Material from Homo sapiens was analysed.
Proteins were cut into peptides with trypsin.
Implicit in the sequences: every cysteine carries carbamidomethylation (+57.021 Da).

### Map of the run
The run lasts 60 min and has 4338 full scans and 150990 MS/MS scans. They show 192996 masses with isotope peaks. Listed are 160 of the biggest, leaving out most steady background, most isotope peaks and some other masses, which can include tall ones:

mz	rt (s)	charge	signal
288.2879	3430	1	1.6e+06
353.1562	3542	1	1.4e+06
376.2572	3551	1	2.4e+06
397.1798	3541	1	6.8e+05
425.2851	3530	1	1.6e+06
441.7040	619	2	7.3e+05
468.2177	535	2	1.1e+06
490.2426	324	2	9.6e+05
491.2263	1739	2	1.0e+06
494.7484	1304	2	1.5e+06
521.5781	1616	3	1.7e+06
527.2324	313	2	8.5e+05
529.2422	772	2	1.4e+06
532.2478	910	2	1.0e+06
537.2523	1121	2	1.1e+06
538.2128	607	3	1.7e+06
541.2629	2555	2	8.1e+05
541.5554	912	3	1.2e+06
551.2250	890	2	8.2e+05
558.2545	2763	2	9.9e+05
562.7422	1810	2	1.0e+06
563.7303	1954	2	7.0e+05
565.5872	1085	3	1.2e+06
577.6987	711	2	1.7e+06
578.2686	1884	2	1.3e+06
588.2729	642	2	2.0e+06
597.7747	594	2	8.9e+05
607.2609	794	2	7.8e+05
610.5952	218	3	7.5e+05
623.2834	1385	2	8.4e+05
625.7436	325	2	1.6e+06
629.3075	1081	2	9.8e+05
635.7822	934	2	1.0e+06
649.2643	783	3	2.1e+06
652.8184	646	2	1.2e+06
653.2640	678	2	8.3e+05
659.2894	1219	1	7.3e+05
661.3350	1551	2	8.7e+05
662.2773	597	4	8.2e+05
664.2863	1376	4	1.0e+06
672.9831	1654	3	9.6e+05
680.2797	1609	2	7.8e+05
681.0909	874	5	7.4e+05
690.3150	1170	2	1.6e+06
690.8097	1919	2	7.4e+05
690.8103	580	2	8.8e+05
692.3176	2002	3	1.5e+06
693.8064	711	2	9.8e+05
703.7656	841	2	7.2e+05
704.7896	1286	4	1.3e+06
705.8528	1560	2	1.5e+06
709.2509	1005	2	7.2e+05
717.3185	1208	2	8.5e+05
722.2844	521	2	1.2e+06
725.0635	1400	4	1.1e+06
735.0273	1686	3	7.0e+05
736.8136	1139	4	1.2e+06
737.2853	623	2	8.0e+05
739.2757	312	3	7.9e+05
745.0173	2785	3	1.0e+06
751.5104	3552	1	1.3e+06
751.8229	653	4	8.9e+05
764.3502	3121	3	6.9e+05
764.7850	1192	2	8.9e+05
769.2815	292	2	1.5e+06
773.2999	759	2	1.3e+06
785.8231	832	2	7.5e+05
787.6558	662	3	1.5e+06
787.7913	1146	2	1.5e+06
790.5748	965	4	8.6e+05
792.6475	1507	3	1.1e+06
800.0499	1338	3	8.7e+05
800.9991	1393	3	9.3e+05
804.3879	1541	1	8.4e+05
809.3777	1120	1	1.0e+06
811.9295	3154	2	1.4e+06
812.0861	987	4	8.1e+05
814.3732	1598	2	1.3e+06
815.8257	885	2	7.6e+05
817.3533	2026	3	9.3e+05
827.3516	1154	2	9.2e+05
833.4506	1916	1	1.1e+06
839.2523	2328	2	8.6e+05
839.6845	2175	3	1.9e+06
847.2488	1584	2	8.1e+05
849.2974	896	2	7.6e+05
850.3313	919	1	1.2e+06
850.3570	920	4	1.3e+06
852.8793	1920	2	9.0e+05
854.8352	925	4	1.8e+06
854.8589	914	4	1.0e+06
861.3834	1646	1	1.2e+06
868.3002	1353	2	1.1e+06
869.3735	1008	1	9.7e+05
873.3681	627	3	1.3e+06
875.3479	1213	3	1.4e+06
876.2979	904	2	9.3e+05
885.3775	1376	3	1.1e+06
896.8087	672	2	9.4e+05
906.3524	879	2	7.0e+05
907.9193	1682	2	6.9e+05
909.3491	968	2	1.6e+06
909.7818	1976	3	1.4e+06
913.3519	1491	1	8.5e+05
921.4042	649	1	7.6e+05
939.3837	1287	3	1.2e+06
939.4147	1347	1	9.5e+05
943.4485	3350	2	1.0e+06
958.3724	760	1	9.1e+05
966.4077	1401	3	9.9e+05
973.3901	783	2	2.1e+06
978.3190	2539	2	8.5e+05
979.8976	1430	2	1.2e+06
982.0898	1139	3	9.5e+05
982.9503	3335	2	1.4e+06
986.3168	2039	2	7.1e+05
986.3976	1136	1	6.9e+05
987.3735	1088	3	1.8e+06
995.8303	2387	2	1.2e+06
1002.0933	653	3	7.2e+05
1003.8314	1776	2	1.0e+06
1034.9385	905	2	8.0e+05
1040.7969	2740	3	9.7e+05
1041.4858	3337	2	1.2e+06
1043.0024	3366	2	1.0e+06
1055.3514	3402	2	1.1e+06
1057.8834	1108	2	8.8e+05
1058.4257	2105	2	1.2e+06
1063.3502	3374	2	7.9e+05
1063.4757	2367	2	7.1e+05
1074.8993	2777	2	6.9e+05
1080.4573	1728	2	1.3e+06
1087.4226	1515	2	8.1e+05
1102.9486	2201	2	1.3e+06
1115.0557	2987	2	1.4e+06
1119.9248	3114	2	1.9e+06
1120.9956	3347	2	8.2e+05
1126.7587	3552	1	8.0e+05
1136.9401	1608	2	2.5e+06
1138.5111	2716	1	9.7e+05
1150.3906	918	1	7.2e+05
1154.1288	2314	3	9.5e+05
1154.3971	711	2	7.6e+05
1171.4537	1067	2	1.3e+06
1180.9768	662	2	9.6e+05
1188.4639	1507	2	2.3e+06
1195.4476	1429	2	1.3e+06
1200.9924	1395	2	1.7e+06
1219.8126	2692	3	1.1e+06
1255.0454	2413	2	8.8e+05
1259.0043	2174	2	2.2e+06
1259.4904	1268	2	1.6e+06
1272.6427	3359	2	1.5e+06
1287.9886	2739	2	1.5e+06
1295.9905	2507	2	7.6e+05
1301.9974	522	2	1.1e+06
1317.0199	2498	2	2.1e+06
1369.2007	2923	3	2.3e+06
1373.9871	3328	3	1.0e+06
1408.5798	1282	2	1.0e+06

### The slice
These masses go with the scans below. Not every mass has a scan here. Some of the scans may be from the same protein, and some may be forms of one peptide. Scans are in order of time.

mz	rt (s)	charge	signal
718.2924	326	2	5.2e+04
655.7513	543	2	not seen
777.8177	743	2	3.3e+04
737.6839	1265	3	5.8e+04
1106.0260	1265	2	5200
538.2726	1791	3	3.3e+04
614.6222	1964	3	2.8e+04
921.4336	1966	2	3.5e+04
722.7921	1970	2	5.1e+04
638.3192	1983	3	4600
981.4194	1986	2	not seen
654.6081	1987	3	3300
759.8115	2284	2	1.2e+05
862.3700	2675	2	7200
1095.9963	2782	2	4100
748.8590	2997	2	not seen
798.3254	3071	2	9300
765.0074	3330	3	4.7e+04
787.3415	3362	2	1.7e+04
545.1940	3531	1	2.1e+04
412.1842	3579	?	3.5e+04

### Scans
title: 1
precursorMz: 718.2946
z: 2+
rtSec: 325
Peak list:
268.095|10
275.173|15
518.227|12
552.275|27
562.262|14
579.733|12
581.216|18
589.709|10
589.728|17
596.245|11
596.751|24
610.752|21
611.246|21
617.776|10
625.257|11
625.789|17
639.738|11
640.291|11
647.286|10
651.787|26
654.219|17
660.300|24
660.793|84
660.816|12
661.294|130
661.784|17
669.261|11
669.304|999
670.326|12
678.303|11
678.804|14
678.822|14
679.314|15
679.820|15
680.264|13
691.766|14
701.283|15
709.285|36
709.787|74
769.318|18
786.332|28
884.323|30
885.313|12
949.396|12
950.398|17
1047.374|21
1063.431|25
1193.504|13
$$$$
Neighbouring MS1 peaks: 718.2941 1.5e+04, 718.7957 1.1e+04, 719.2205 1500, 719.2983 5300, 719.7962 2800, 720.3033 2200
Ranked matches: {"SQS(+79.97)DRTEYNQK": "high", "SQSDRT(+79.97)EYNQK": "very low"}
The peaks do not settle the modification site.
Explained peaks (best match): 275.173 y2 | 552.275 y4 | 581.216 b9++ | 596.245 b10-H3PO4++ | 610.752 y9++ | 625.789 y10-H3PO4++ | 654.219 b5 | 669.304 parent-H3PO4++ | 709.285 parent-H2O++ | 709.787 parent-NH3++ | 786.332 b7-H3PO4 | 884.323 b7 | 949.396 b8-H3PO4 | 1047.374 b8 | 1063.431 b9-H3PO4

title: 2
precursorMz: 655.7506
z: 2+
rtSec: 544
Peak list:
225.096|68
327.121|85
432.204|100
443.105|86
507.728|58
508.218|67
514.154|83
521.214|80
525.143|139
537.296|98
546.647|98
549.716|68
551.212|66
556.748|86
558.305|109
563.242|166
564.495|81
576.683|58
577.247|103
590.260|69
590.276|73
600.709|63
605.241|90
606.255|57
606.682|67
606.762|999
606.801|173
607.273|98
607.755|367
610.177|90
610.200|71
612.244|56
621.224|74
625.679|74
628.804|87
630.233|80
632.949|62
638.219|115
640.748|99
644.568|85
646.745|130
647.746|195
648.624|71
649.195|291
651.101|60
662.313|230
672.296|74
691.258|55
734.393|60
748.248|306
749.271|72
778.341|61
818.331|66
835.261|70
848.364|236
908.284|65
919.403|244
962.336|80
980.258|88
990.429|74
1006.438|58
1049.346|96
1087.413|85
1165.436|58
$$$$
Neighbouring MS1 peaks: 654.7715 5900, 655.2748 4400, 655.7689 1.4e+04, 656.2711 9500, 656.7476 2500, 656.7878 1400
Ranked matches: {"S(+79.97)HSAGEVGEDSR": "low", "SHS(+79.97)AGEVGEDSR": "low"}
The peaks do not settle the modification site.
Explained peaks (best match): 551.212 b6-H3PO4 | 563.242 y5 | 606.762 parent-H3PO4++ | 646.745 parent-H2O++ | 649.195 b6 | 662.313 y6 | 748.248 b7 | 848.364 y8 | 919.403 y9 | 1006.438 y10 | 1049.346 b10

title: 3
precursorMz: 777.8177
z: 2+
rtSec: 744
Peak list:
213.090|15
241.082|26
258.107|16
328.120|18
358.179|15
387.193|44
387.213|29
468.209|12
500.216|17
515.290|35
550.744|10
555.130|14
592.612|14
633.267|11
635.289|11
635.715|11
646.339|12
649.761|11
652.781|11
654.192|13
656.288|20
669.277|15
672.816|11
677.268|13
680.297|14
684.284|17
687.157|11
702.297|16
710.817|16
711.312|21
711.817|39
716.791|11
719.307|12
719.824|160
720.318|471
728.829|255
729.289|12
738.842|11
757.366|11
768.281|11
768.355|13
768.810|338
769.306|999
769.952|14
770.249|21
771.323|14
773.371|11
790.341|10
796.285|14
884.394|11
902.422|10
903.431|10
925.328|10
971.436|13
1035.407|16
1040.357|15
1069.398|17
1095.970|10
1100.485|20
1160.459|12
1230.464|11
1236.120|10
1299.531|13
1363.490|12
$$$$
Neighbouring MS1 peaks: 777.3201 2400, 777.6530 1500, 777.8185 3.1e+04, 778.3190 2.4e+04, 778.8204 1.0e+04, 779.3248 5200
Ranked matches: {"QEVES(+79.97)EEEKPDR": "very high"}
Explained peaks: 241.082 b2-NH3 | 258.107 b2 | 387.193 y3 | 468.209 b4-H2O | 515.290 y4 | 550.744 y9-H3PO4++ | 555.130 int(ES(+79.97)EE) | 684.284 b6-H3PO4 | 728.829 parent-H3PO4++ | 768.810 parent-H2O++ | 769.306 parent-NH3++ | 773.371 y6 | 884.394 y7-H2O | 902.422 y7 | 903.431 y7 13C | 971.436 y8-H3PO4 | 1040.357 b8 | 1069.398 y8 | 1100.485 y9-H3PO4 | 1363.490 b11-NH3

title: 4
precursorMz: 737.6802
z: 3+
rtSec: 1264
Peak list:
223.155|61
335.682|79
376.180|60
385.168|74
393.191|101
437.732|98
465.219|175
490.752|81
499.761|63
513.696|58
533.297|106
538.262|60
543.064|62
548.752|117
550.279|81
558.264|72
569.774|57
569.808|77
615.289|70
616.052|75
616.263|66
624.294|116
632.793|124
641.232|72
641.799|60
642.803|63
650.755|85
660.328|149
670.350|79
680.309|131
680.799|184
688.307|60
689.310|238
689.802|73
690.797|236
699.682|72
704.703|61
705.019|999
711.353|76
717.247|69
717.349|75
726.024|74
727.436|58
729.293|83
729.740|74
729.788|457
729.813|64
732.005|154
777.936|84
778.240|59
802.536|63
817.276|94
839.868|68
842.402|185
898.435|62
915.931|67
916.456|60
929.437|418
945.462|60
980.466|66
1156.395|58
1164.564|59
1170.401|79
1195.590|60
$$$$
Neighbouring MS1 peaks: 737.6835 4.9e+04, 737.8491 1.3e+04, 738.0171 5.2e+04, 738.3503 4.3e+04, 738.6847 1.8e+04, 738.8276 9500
Ranked matches: {"RKTDTVVES(+79.97)SVSGDHSGTLR": "low", "RKT(+79.97)DTVVESSVSGDHSGTLR": "very low", "RKTDT(+79.97)VVESSVSGDHSGTLR": "very low"}
The peaks do not settle the modification site.
Explained peaks (best match): 335.682 y6++ | 393.191 y7++ | 465.219 y9++ | 499.761 b9-H3PO4++ | 533.297 y5 | 548.752 b9++ | 558.264 y11++ | 632.793 b11-H2O++ | 641.799 b11++ | 670.350 y6 | 705.019 parent-H3PO4+++ | 732.005 parent-NH3+++ | 839.868 b15++ | 842.402 y8 | 929.437 y9

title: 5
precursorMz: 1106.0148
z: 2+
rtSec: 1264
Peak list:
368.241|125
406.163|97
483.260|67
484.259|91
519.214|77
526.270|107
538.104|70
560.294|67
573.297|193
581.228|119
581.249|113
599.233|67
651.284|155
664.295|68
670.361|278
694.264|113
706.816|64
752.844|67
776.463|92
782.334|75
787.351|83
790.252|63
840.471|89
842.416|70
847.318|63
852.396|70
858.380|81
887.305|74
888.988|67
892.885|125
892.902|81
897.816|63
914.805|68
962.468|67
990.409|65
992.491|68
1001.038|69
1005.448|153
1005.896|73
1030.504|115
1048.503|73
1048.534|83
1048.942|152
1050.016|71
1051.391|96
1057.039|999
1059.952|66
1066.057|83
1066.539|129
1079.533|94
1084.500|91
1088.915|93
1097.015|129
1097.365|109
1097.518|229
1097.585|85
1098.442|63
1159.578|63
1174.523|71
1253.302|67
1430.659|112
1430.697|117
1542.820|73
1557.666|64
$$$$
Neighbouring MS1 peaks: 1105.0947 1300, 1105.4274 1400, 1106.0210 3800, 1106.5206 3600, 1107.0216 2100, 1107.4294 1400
Ranked matches: {"RKT(+79.97)DTVVESSVSGDHSGTLR": "low", "RKTDT(+79.97)VVESSVSGDHSGTLR": "very low", "RKTDTVVES(+79.97)SVSGDHSGTLR": "very low"}
The peaks do not settle the modification site.
Explained peaks (best match): 368.241 b3-H3PO4 | 483.260 b4-H3PO4 | 581.249 b4 | 670.361 y6 | 842.416 y8 | 1057.039 parent-H3PO4++ | 1097.015 parent-H2O++ | 1097.518 parent-NH3++ | 1430.697 y14

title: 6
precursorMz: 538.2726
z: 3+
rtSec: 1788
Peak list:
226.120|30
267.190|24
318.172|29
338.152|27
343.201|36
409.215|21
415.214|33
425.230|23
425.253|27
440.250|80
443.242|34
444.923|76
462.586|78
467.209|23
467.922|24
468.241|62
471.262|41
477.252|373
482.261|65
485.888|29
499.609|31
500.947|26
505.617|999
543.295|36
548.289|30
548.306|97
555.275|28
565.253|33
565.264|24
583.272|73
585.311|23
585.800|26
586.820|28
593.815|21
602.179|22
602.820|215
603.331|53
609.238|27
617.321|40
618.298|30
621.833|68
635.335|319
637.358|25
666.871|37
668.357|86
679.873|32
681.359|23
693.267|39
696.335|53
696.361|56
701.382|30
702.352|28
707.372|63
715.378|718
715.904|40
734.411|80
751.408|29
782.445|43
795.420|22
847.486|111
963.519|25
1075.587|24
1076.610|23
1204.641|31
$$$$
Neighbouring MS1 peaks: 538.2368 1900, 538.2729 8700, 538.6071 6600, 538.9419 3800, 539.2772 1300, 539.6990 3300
Ranked matches: {"LS(+79.97)KELDLVSHHVR": "very high"}
Explained peaks: 318.172 y5++ | 415.214 int(DLVS) | 440.250 b4-H3PO4 | 505.617 parent-H3PO4+++ | 548.306 y4 | 593.815 y10-H2O++ | 602.820 y10++ | 617.321 y5-H2O | 635.335 y5 | 666.871 y11++ | 668.357 b6-H3PO4 | 701.382 y12-H3PO4++ | 734.411 y6 | 847.486 y7 | 1075.587 y9 | 1204.641 y10

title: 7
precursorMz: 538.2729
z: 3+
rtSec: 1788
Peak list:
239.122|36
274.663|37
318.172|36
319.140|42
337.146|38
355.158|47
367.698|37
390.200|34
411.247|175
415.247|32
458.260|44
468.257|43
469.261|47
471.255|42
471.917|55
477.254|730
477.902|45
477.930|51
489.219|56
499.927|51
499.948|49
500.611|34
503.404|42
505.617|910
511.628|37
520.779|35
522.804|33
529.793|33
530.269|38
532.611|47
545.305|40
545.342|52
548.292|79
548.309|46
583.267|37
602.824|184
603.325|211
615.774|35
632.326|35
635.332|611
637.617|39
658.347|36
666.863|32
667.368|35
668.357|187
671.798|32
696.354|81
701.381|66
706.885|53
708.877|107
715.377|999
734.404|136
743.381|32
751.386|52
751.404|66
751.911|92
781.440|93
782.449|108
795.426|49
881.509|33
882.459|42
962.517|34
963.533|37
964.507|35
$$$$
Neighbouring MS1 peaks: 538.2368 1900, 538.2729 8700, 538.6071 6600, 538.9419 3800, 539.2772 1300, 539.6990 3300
Same precursor as scan 6 and at about the same time. Shared peaks include scan 6's y4, y5, y5++, y6, y10++ and y11++.
Ranked matches: {"LS(+79.97)KELDLVSHHVR": "very high"}
Explained peaks: 318.172 y5++ | 411.247 y3 | 415.247 y7-H2O++ | 505.617 parent-H3PO4+++ | 529.793 y9-NH3++ | 532.611 parent-NH3+++ | 548.309 y4 | 602.824 y10++ | 603.325 y10++ 13C | 635.332 y5 | 658.347 y11-NH3++ | 666.863 y11++ | 667.368 y11++ 13C | 668.357 b6-H3PO4 | 701.381 y12-H3PO4++ | 734.404 y6 | 781.440 b7-H3PO4 | 962.517 y8

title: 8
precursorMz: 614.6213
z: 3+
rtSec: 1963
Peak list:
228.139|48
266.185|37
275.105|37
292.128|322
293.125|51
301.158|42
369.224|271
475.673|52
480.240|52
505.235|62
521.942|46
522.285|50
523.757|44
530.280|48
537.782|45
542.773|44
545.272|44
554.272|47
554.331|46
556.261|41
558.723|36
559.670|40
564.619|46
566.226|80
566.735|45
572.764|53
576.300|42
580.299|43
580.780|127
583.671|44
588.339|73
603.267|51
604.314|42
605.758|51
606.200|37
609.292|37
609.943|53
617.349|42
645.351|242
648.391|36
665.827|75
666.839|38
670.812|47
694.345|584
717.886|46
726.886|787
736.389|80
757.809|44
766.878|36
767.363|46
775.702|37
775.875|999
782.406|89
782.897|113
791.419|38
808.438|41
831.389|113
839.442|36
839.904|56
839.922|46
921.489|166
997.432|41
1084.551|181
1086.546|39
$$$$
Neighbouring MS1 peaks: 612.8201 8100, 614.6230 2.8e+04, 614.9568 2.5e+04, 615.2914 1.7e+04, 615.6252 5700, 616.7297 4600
Ranked matches: {"YQYGGLNSGRPVT(+79.97)PPR": "high"}
Explained peaks: 275.105 b2-NH3 | 292.128 b2 | 369.224 y3 | 480.240 y8++ | 523.757 y9++ | 580.780 y10++ | 588.339 y11-H3PO4++ | 645.351 y13-H3PO4++ | 665.827 y12++ | 694.345 y13++ | 726.886 y14-H3PO4++ | 767.363 y14-NH3++ | 775.875 y14++ | 831.389 y15-NH3++ | 839.904 y15++

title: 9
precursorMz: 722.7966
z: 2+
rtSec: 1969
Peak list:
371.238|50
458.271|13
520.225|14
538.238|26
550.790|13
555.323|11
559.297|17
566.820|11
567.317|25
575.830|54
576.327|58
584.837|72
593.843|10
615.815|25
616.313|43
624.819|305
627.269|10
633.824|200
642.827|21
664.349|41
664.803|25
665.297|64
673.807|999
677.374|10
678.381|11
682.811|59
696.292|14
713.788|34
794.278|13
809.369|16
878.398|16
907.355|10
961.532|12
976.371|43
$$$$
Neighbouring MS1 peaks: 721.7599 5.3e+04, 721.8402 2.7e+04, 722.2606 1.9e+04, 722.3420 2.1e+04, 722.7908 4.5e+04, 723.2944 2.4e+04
Ranked matches: none found

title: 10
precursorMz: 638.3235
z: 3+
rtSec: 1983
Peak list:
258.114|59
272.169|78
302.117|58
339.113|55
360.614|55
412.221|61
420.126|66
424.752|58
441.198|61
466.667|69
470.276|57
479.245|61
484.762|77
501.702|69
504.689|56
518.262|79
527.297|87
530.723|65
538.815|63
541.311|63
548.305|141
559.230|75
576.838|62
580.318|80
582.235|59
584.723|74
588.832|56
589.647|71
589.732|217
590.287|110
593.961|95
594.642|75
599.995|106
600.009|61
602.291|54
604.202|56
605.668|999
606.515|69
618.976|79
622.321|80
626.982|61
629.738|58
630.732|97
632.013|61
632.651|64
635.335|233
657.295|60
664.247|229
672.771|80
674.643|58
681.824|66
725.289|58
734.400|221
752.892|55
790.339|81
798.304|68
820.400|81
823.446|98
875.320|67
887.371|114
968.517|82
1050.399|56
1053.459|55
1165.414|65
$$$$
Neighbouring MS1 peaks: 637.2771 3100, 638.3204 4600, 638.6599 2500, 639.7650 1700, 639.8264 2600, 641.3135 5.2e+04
Ranked matches: {"SGRLS(+79.97)KELDLVSHHVR": "low", "S(+79.97)GRLSKELDLVSHHVR": "low"}
The peaks do not settle the modification site.
Explained peaks (best match): 484.762 b9-H3PO4++ | 548.305 y4 | 590.287 b10++ | 605.668 parent-H3PO4+++ | 632.651 parent-NH3+++ | 635.335 y5 | 734.400 y6 | 820.400 b14++ | 968.517 b9-H3PO4

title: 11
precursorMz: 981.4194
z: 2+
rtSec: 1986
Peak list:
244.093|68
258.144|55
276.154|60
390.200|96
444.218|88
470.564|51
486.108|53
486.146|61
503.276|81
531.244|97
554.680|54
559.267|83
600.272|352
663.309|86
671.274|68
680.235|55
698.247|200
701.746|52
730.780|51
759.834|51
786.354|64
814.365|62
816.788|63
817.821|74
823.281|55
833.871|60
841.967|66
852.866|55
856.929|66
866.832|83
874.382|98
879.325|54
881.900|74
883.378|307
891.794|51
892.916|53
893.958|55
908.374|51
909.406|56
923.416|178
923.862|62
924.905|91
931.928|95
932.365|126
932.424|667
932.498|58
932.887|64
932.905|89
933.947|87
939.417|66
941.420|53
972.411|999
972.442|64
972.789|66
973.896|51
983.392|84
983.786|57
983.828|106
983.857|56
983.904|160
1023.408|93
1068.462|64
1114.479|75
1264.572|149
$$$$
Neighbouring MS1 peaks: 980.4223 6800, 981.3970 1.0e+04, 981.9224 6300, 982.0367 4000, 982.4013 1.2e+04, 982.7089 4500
Ranked matches: {"EASRSS(+79.97)PVEFECINEK": "high"}
Explained peaks: 244.093 int(NE) | 258.144 y2-H2O | 276.154 y2 | 390.200 y3 | 444.218 b4 | 503.276 y4 | 531.244 b5 | 600.272 b6-H3PO4 | 663.309 y5 | 680.235 b6-H2O | 698.247 b6 | 932.424 parent-H3PO4++ | 939.417 y7 | 972.411 parent-H2O++ | 1023.408 b9 | 1068.462 y8 | 1264.572 y10

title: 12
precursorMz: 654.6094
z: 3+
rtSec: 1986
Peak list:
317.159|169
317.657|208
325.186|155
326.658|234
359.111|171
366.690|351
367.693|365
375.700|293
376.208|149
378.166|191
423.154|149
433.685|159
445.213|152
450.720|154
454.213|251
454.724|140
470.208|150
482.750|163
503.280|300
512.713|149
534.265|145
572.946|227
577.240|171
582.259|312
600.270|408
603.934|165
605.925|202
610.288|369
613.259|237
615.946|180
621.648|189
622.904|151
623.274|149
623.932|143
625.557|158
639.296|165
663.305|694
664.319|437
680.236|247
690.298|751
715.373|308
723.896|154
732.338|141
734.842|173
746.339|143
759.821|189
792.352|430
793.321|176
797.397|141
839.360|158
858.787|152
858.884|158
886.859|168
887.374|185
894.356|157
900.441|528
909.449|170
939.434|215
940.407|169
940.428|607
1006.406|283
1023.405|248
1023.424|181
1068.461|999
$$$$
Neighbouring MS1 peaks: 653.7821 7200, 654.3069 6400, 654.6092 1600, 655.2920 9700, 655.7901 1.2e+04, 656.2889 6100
The same neutral mass as scan 11, at another charge and at about the same time. The peaks in common include scan 11's b9, y4, y5, y7 and y8.
Ranked matches: {"EASRSS(+79.97)PVEFECINEK": "low", "EAS(+79.97)RSSPVEFECINEK": "very low", "EASRS(+79.97)SPVEFECINEK": "very low"}
The peaks do not settle the modification site.
Explained peaks (best match): 470.208 y7++ | 503.280 y4 | 577.240 b10-NH3++ | 600.270 b6-H3PO4 | 663.305 y5 | 680.236 b6-H2O | 759.821 y12++ | 792.352 y6 | 894.356 b8 | 939.434 y7 | 1006.406 b9-NH3 | 1023.405 b9 | 1068.461 y8

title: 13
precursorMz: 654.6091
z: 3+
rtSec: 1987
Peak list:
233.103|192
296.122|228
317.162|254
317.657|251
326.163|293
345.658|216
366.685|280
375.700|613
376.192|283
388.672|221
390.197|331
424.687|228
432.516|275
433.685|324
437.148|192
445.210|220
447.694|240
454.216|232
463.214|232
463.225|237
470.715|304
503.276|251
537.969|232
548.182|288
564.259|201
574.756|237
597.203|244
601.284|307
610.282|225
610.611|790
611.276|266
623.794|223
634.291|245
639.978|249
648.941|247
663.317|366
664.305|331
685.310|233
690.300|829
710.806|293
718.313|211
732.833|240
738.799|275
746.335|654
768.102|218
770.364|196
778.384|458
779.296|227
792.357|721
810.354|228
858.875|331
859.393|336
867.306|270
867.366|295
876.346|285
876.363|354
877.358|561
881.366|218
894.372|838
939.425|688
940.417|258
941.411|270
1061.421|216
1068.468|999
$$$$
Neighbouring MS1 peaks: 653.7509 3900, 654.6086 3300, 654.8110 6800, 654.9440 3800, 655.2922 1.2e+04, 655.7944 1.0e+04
The same neutral mass as scan 11, in a different charge state and at about the same time. Recurring here: scan 11's y3, y4, y5, y7 and y8.
Ranked matches: {"EASRSS(+79.97)PVEFECINEK": "moderate", "EASRS(+79.97)SPVEFECINEK": "very low", "EAS(+79.97)RSSPVEFECINEK": "very low"}
The peaks do not settle the modification site.
Explained peaks (best match): 390.197 y3 | 437.148 int(FEC) | 447.694 b8++ | 463.225 b9-H3PO4++ | 503.276 y4 | 601.284 b11-H3PO4++ | 623.794 y10-H2O++ | 648.941 parent-NH3+++ | 663.317 y5 | 792.357 y6 | 859.393 b15-H3PO4++ | 876.363 b8-H2O | 877.358 b8-NH3 | 881.366 y14++ | 894.372 b8 | 939.425 y7 | 1068.468 y8

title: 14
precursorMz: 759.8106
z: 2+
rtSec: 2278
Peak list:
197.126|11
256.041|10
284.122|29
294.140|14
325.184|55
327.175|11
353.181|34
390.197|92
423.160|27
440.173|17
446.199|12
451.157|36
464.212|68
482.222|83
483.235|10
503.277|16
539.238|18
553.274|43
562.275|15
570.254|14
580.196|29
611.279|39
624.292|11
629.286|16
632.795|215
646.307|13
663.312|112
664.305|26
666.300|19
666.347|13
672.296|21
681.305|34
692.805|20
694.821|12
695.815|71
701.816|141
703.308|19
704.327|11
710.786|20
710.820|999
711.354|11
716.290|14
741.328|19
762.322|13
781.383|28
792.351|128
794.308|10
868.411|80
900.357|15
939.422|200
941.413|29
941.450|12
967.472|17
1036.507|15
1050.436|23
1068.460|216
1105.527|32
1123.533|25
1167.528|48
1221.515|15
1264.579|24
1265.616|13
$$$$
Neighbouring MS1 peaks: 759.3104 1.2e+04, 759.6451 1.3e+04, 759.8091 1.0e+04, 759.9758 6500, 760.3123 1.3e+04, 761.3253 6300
Against scan 11, this peptide measures about 443.22 Da lighter. The peaks in common include that scan's y3, y4, y5, y7, y8 and y10. Moved by the same mass: scan 11's b9 to 580.196 (b5 here).
Ranked matches: {"SS(+79.97)PVEFECINEK": "high", "S(+79.97)SPVEFECINEK": "very low"}
The peaks do not settle the modification site.
Explained peaks (best match): 197.126 int(PV) | 353.181 b4-H3PO4 | 390.197 y3 | 423.160 a4 | 451.157 b4 | 482.222 b5-H3PO4 | 503.277 y4 | 580.196 b5 | 629.286 b6-H3PO4 | 632.795 y10++ | 663.312 y5 | 710.820 parent-H3PO4++ | 716.290 y11++ | 792.351 y6 | 939.422 y7 | 1068.460 y8 | 1167.528 y9 | 1264.579 y10

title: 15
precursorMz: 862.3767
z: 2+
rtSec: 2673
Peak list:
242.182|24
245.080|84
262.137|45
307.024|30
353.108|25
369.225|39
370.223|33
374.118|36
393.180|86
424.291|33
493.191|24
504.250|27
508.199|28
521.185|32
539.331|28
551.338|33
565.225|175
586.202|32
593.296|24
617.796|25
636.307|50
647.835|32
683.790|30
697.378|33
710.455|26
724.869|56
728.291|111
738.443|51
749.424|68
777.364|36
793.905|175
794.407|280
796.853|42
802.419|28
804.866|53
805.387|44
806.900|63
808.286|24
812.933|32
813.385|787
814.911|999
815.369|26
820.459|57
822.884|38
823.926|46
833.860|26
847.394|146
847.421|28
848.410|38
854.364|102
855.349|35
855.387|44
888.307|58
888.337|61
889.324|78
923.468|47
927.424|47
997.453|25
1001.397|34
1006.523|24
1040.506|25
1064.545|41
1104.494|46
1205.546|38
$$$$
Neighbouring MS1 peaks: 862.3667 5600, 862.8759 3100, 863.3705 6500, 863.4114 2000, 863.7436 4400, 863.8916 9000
Ranked matches: {"KIS(+79.97)LNSLCYGDMDK": "moderate", "KISLNS(+79.97)LCYGDMDK": "very low"}
The peaks do not settle the modification site.
Explained peaks (best match): 242.182 b2 | 262.137 y2 | 393.180 y3 | 424.291 b4-H3PO4 | 504.250 b4-H2O | 508.199 y4 | 565.225 y5 | 636.307 b5 | 728.291 y6 | 738.443 b7-H3PO4 | 813.385 parent-H3PO4++ | 888.337 y7 | 1001.397 y8

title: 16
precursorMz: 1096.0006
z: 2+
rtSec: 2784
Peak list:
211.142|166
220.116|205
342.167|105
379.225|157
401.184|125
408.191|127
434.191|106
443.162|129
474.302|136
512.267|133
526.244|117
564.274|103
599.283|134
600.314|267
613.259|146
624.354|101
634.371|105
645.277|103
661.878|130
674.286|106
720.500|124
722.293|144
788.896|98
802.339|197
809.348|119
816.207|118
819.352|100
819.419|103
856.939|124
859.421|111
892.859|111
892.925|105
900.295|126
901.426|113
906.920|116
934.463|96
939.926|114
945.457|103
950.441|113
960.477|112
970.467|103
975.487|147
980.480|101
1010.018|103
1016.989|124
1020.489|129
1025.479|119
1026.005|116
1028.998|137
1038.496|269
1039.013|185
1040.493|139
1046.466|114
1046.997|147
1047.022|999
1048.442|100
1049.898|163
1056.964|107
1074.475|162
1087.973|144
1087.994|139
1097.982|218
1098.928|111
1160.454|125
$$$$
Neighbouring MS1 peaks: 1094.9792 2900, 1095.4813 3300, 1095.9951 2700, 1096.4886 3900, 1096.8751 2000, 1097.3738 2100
Ranked matches: no reliable match

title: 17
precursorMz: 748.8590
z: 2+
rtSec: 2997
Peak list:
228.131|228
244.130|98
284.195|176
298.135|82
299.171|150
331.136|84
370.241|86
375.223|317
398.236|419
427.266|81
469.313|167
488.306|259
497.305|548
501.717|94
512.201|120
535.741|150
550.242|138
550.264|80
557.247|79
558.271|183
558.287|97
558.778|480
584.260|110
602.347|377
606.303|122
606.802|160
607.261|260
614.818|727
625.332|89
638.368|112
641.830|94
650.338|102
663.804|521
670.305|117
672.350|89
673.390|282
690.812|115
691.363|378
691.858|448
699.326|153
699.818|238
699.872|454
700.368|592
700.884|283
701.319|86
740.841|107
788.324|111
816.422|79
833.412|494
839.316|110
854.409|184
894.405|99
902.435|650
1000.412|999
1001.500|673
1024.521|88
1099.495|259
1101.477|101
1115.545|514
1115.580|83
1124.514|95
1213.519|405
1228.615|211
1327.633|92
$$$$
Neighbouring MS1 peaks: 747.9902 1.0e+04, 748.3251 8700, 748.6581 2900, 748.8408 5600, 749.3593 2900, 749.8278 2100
Ranked matches: {"VALNVS(+79.97)CANLLDK": "very high"}
Explained peaks: 228.131 int(LN) | 244.130 y2-H2O | 284.195 b3 | 299.171 int(ALN) | 370.241 a4 | 375.223 y3 | 398.236 b4 | 469.313 a5 | 488.306 y4 | 497.305 b5 | 550.242 y9++ | 558.271 y10-H3PO4++ | 602.347 y5 | 607.261 y10++ | 614.818 y11-H3PO4++ | 650.338 y12-H3PO4++ | 663.804 y11++ | 673.390 y6 | 690.812 y12-NH3++ | 699.326 y12++ | 699.872 parent-H3PO4++ | 700.368 parent-H3PO4++ 13C | 833.412 y7 | 902.435 y8-H3PO4 | 1000.412 y8 | 1001.500 y9-H3PO4 | 1024.521 b10-H3PO4 | 1115.545 y10-H3PO4 | 1213.519 y10 | 1228.615 y11-H3PO4

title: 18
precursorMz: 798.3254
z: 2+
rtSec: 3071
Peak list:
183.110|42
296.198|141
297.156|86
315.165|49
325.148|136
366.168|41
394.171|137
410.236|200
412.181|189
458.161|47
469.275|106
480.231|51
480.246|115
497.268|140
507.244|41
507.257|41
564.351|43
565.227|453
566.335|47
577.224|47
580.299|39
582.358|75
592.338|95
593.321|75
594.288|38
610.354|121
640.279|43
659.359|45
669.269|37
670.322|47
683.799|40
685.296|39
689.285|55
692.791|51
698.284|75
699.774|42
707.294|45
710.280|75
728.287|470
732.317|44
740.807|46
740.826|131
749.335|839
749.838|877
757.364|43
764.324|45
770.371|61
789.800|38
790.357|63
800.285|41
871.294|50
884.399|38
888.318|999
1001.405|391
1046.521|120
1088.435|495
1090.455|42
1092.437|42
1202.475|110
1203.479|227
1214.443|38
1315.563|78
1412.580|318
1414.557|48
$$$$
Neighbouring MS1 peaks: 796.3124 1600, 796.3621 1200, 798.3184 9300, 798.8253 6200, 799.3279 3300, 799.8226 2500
Ranked matches: {"IS(+79.97)LNSLCYGDMDK": "very high"}
Explained peaks: 183.110 b2-H3PO4 | 296.198 b3-H3PO4 | 297.156 int(LNS-H2O) | 315.165 int(LNS) | 394.171 b3 | 410.236 b4-H3PO4 | 497.268 b5-H3PO4 | 565.227 y5 | 610.354 b6-H3PO4 | 692.791 y12-H3PO4++ | 710.280 y6-H2O | 728.287 y6 | 749.335 parent-H3PO4++ | 749.838 parent-H3PO4++ 13C | 770.371 b7-H3PO4 | 789.800 parent-NH3++ | 871.294 y7-NH3 | 888.318 y7 | 1001.405 y8 | 1088.435 b9 | 1202.475 y10 | 1203.479 b10 | 1315.563 y11

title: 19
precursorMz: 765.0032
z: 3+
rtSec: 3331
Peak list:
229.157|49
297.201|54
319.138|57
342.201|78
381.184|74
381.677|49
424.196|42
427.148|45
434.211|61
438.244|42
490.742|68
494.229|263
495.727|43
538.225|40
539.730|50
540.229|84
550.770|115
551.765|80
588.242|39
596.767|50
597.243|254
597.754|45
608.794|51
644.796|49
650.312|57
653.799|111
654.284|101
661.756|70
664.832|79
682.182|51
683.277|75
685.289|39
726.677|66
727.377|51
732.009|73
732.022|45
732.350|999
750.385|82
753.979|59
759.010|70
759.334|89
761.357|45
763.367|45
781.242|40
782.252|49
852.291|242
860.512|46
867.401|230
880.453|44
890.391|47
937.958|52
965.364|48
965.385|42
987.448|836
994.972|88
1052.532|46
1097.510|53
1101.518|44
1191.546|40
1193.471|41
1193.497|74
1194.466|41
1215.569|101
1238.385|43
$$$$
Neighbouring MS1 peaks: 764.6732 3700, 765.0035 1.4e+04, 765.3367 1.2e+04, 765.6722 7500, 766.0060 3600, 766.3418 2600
Ranked matches: none found

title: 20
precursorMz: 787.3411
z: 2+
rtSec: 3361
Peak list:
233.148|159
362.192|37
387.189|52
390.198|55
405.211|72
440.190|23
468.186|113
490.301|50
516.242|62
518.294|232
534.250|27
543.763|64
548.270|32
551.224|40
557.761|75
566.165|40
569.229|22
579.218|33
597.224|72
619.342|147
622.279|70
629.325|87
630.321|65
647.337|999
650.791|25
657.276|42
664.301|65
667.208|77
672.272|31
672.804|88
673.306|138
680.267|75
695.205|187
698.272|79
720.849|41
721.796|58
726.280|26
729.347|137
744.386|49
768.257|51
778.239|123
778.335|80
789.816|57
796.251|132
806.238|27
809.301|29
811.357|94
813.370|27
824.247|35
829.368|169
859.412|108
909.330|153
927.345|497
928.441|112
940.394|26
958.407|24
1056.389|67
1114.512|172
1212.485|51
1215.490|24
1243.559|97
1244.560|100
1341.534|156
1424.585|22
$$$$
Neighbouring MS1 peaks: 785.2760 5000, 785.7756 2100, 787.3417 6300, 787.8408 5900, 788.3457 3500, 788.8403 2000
Ranked matches: {"KEFLEPDS(+79.97)WETL": "very high"}
Explained peaks: 233.148 y2 | 362.192 y3 | 390.198 int(EFL) | 405.211 b3 | 490.301 a4 | 518.294 b4 | 548.270 y4 | 557.761 b9-H3PO4++ | 566.165 int(PDS(+79.97)W) | 619.342 a5 | 622.279 b10-H3PO4++ | 629.325 b5-H2O | 647.337 b5 | 672.804 b11-H3PO4++ | 673.306 b11-H3PO4++ 13C | 695.205 int(PDS(+79.97)WE) | 721.796 b11++ | 744.386 b6 | 778.335 parent-H2O++ | 796.251 int(PDS(+79.97)WET) | 829.368 y7-H3PO4 | 859.412 b7 | 909.330 y7-H2O | 927.345 y7 | 928.441 b8-H3PO4 | 958.407 y8-H3PO4 | 1056.389 y8 | 1114.512 b9-H3PO4 | 1212.485 b9 | 1243.559 b10-H3PO4 | 1244.560 b10-H3PO4 13C | 1341.534 b10 | 1424.585 b11-H2O

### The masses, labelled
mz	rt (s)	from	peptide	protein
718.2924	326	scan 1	SQS(+79.97)DRTEYNQK (site uncertain)	ARHGEF38
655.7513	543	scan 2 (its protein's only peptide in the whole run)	S(+79.97)HSAGEVGEDSR (site uncertain)	HECW2 (rests on one peptide)
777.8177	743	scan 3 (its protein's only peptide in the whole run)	QEVES(+79.97)EEEKPDR	KAT14 (rests on one peptide)
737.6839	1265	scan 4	RKTDTVVES(+79.97)SVSGDHSGTLR (site uncertain)	ARHGEF38
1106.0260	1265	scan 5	RKT(+79.97)DTVVESSVSGDHSGTLR (uncertain)	ARHGEF38, if the peptide is right
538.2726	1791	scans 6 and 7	LS(+79.97)KELDLVSHHVR	NUCB2
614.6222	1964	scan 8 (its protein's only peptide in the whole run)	YQYGGLNSGRPVT(+79.97)PPR	PPP1CB (rests on one peptide)
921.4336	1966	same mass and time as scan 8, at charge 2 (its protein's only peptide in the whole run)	YQYGGLNSGRPVT(+79.97)PPR	PPP1CB (rests on one peptide)
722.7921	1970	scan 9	unknown	-
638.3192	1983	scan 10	SGRLS(+79.97)KELDLVSHHVR (site uncertain)	NUCB2
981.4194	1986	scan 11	EASRSS(+79.97)PVEFECINEK	CPNE3
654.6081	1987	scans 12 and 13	EASRSS(+79.97)PVEFECINEK (site uncertain)	CPNE3
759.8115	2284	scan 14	SS(+79.97)PVEFECINEK (site uncertain)	CPNE3
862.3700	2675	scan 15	KIS(+79.97)LNSLCYGDMDK (site uncertain)	CPNE3
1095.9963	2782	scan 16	unknown	-
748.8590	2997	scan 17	VALNVS(+79.97)CANLLDK	CPNE3
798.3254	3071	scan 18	IS(+79.97)LNSLCYGDMDK	CPNE3
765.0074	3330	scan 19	unknown	-
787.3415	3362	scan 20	KEFLEPDS(+79.97)WETL	NUCB2
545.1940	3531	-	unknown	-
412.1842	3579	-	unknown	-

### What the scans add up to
- Scans 1 and 4: 2 peptides of Rho guanine nucleotide exchange factor 38 (ARHGEF38, Q9NXL2). These scans cover residues 32-51 and 53-63 of its 777 residues. Scan 5 may belong here too.
- Scans 6, 7, 10 and 20: 3 peptides of Nucleobindin-2 (NUCB2, P80303). These scans cover residues 85-100 and 325-336 of its 420 residues.
- Scans 11, 12, 13, 14, 15, 17 and 18: 5 peptides of Copine-3 (CPNE3, O75131). These scans cover residues 9-21, 195-208 and 238-253 of its 537 residues.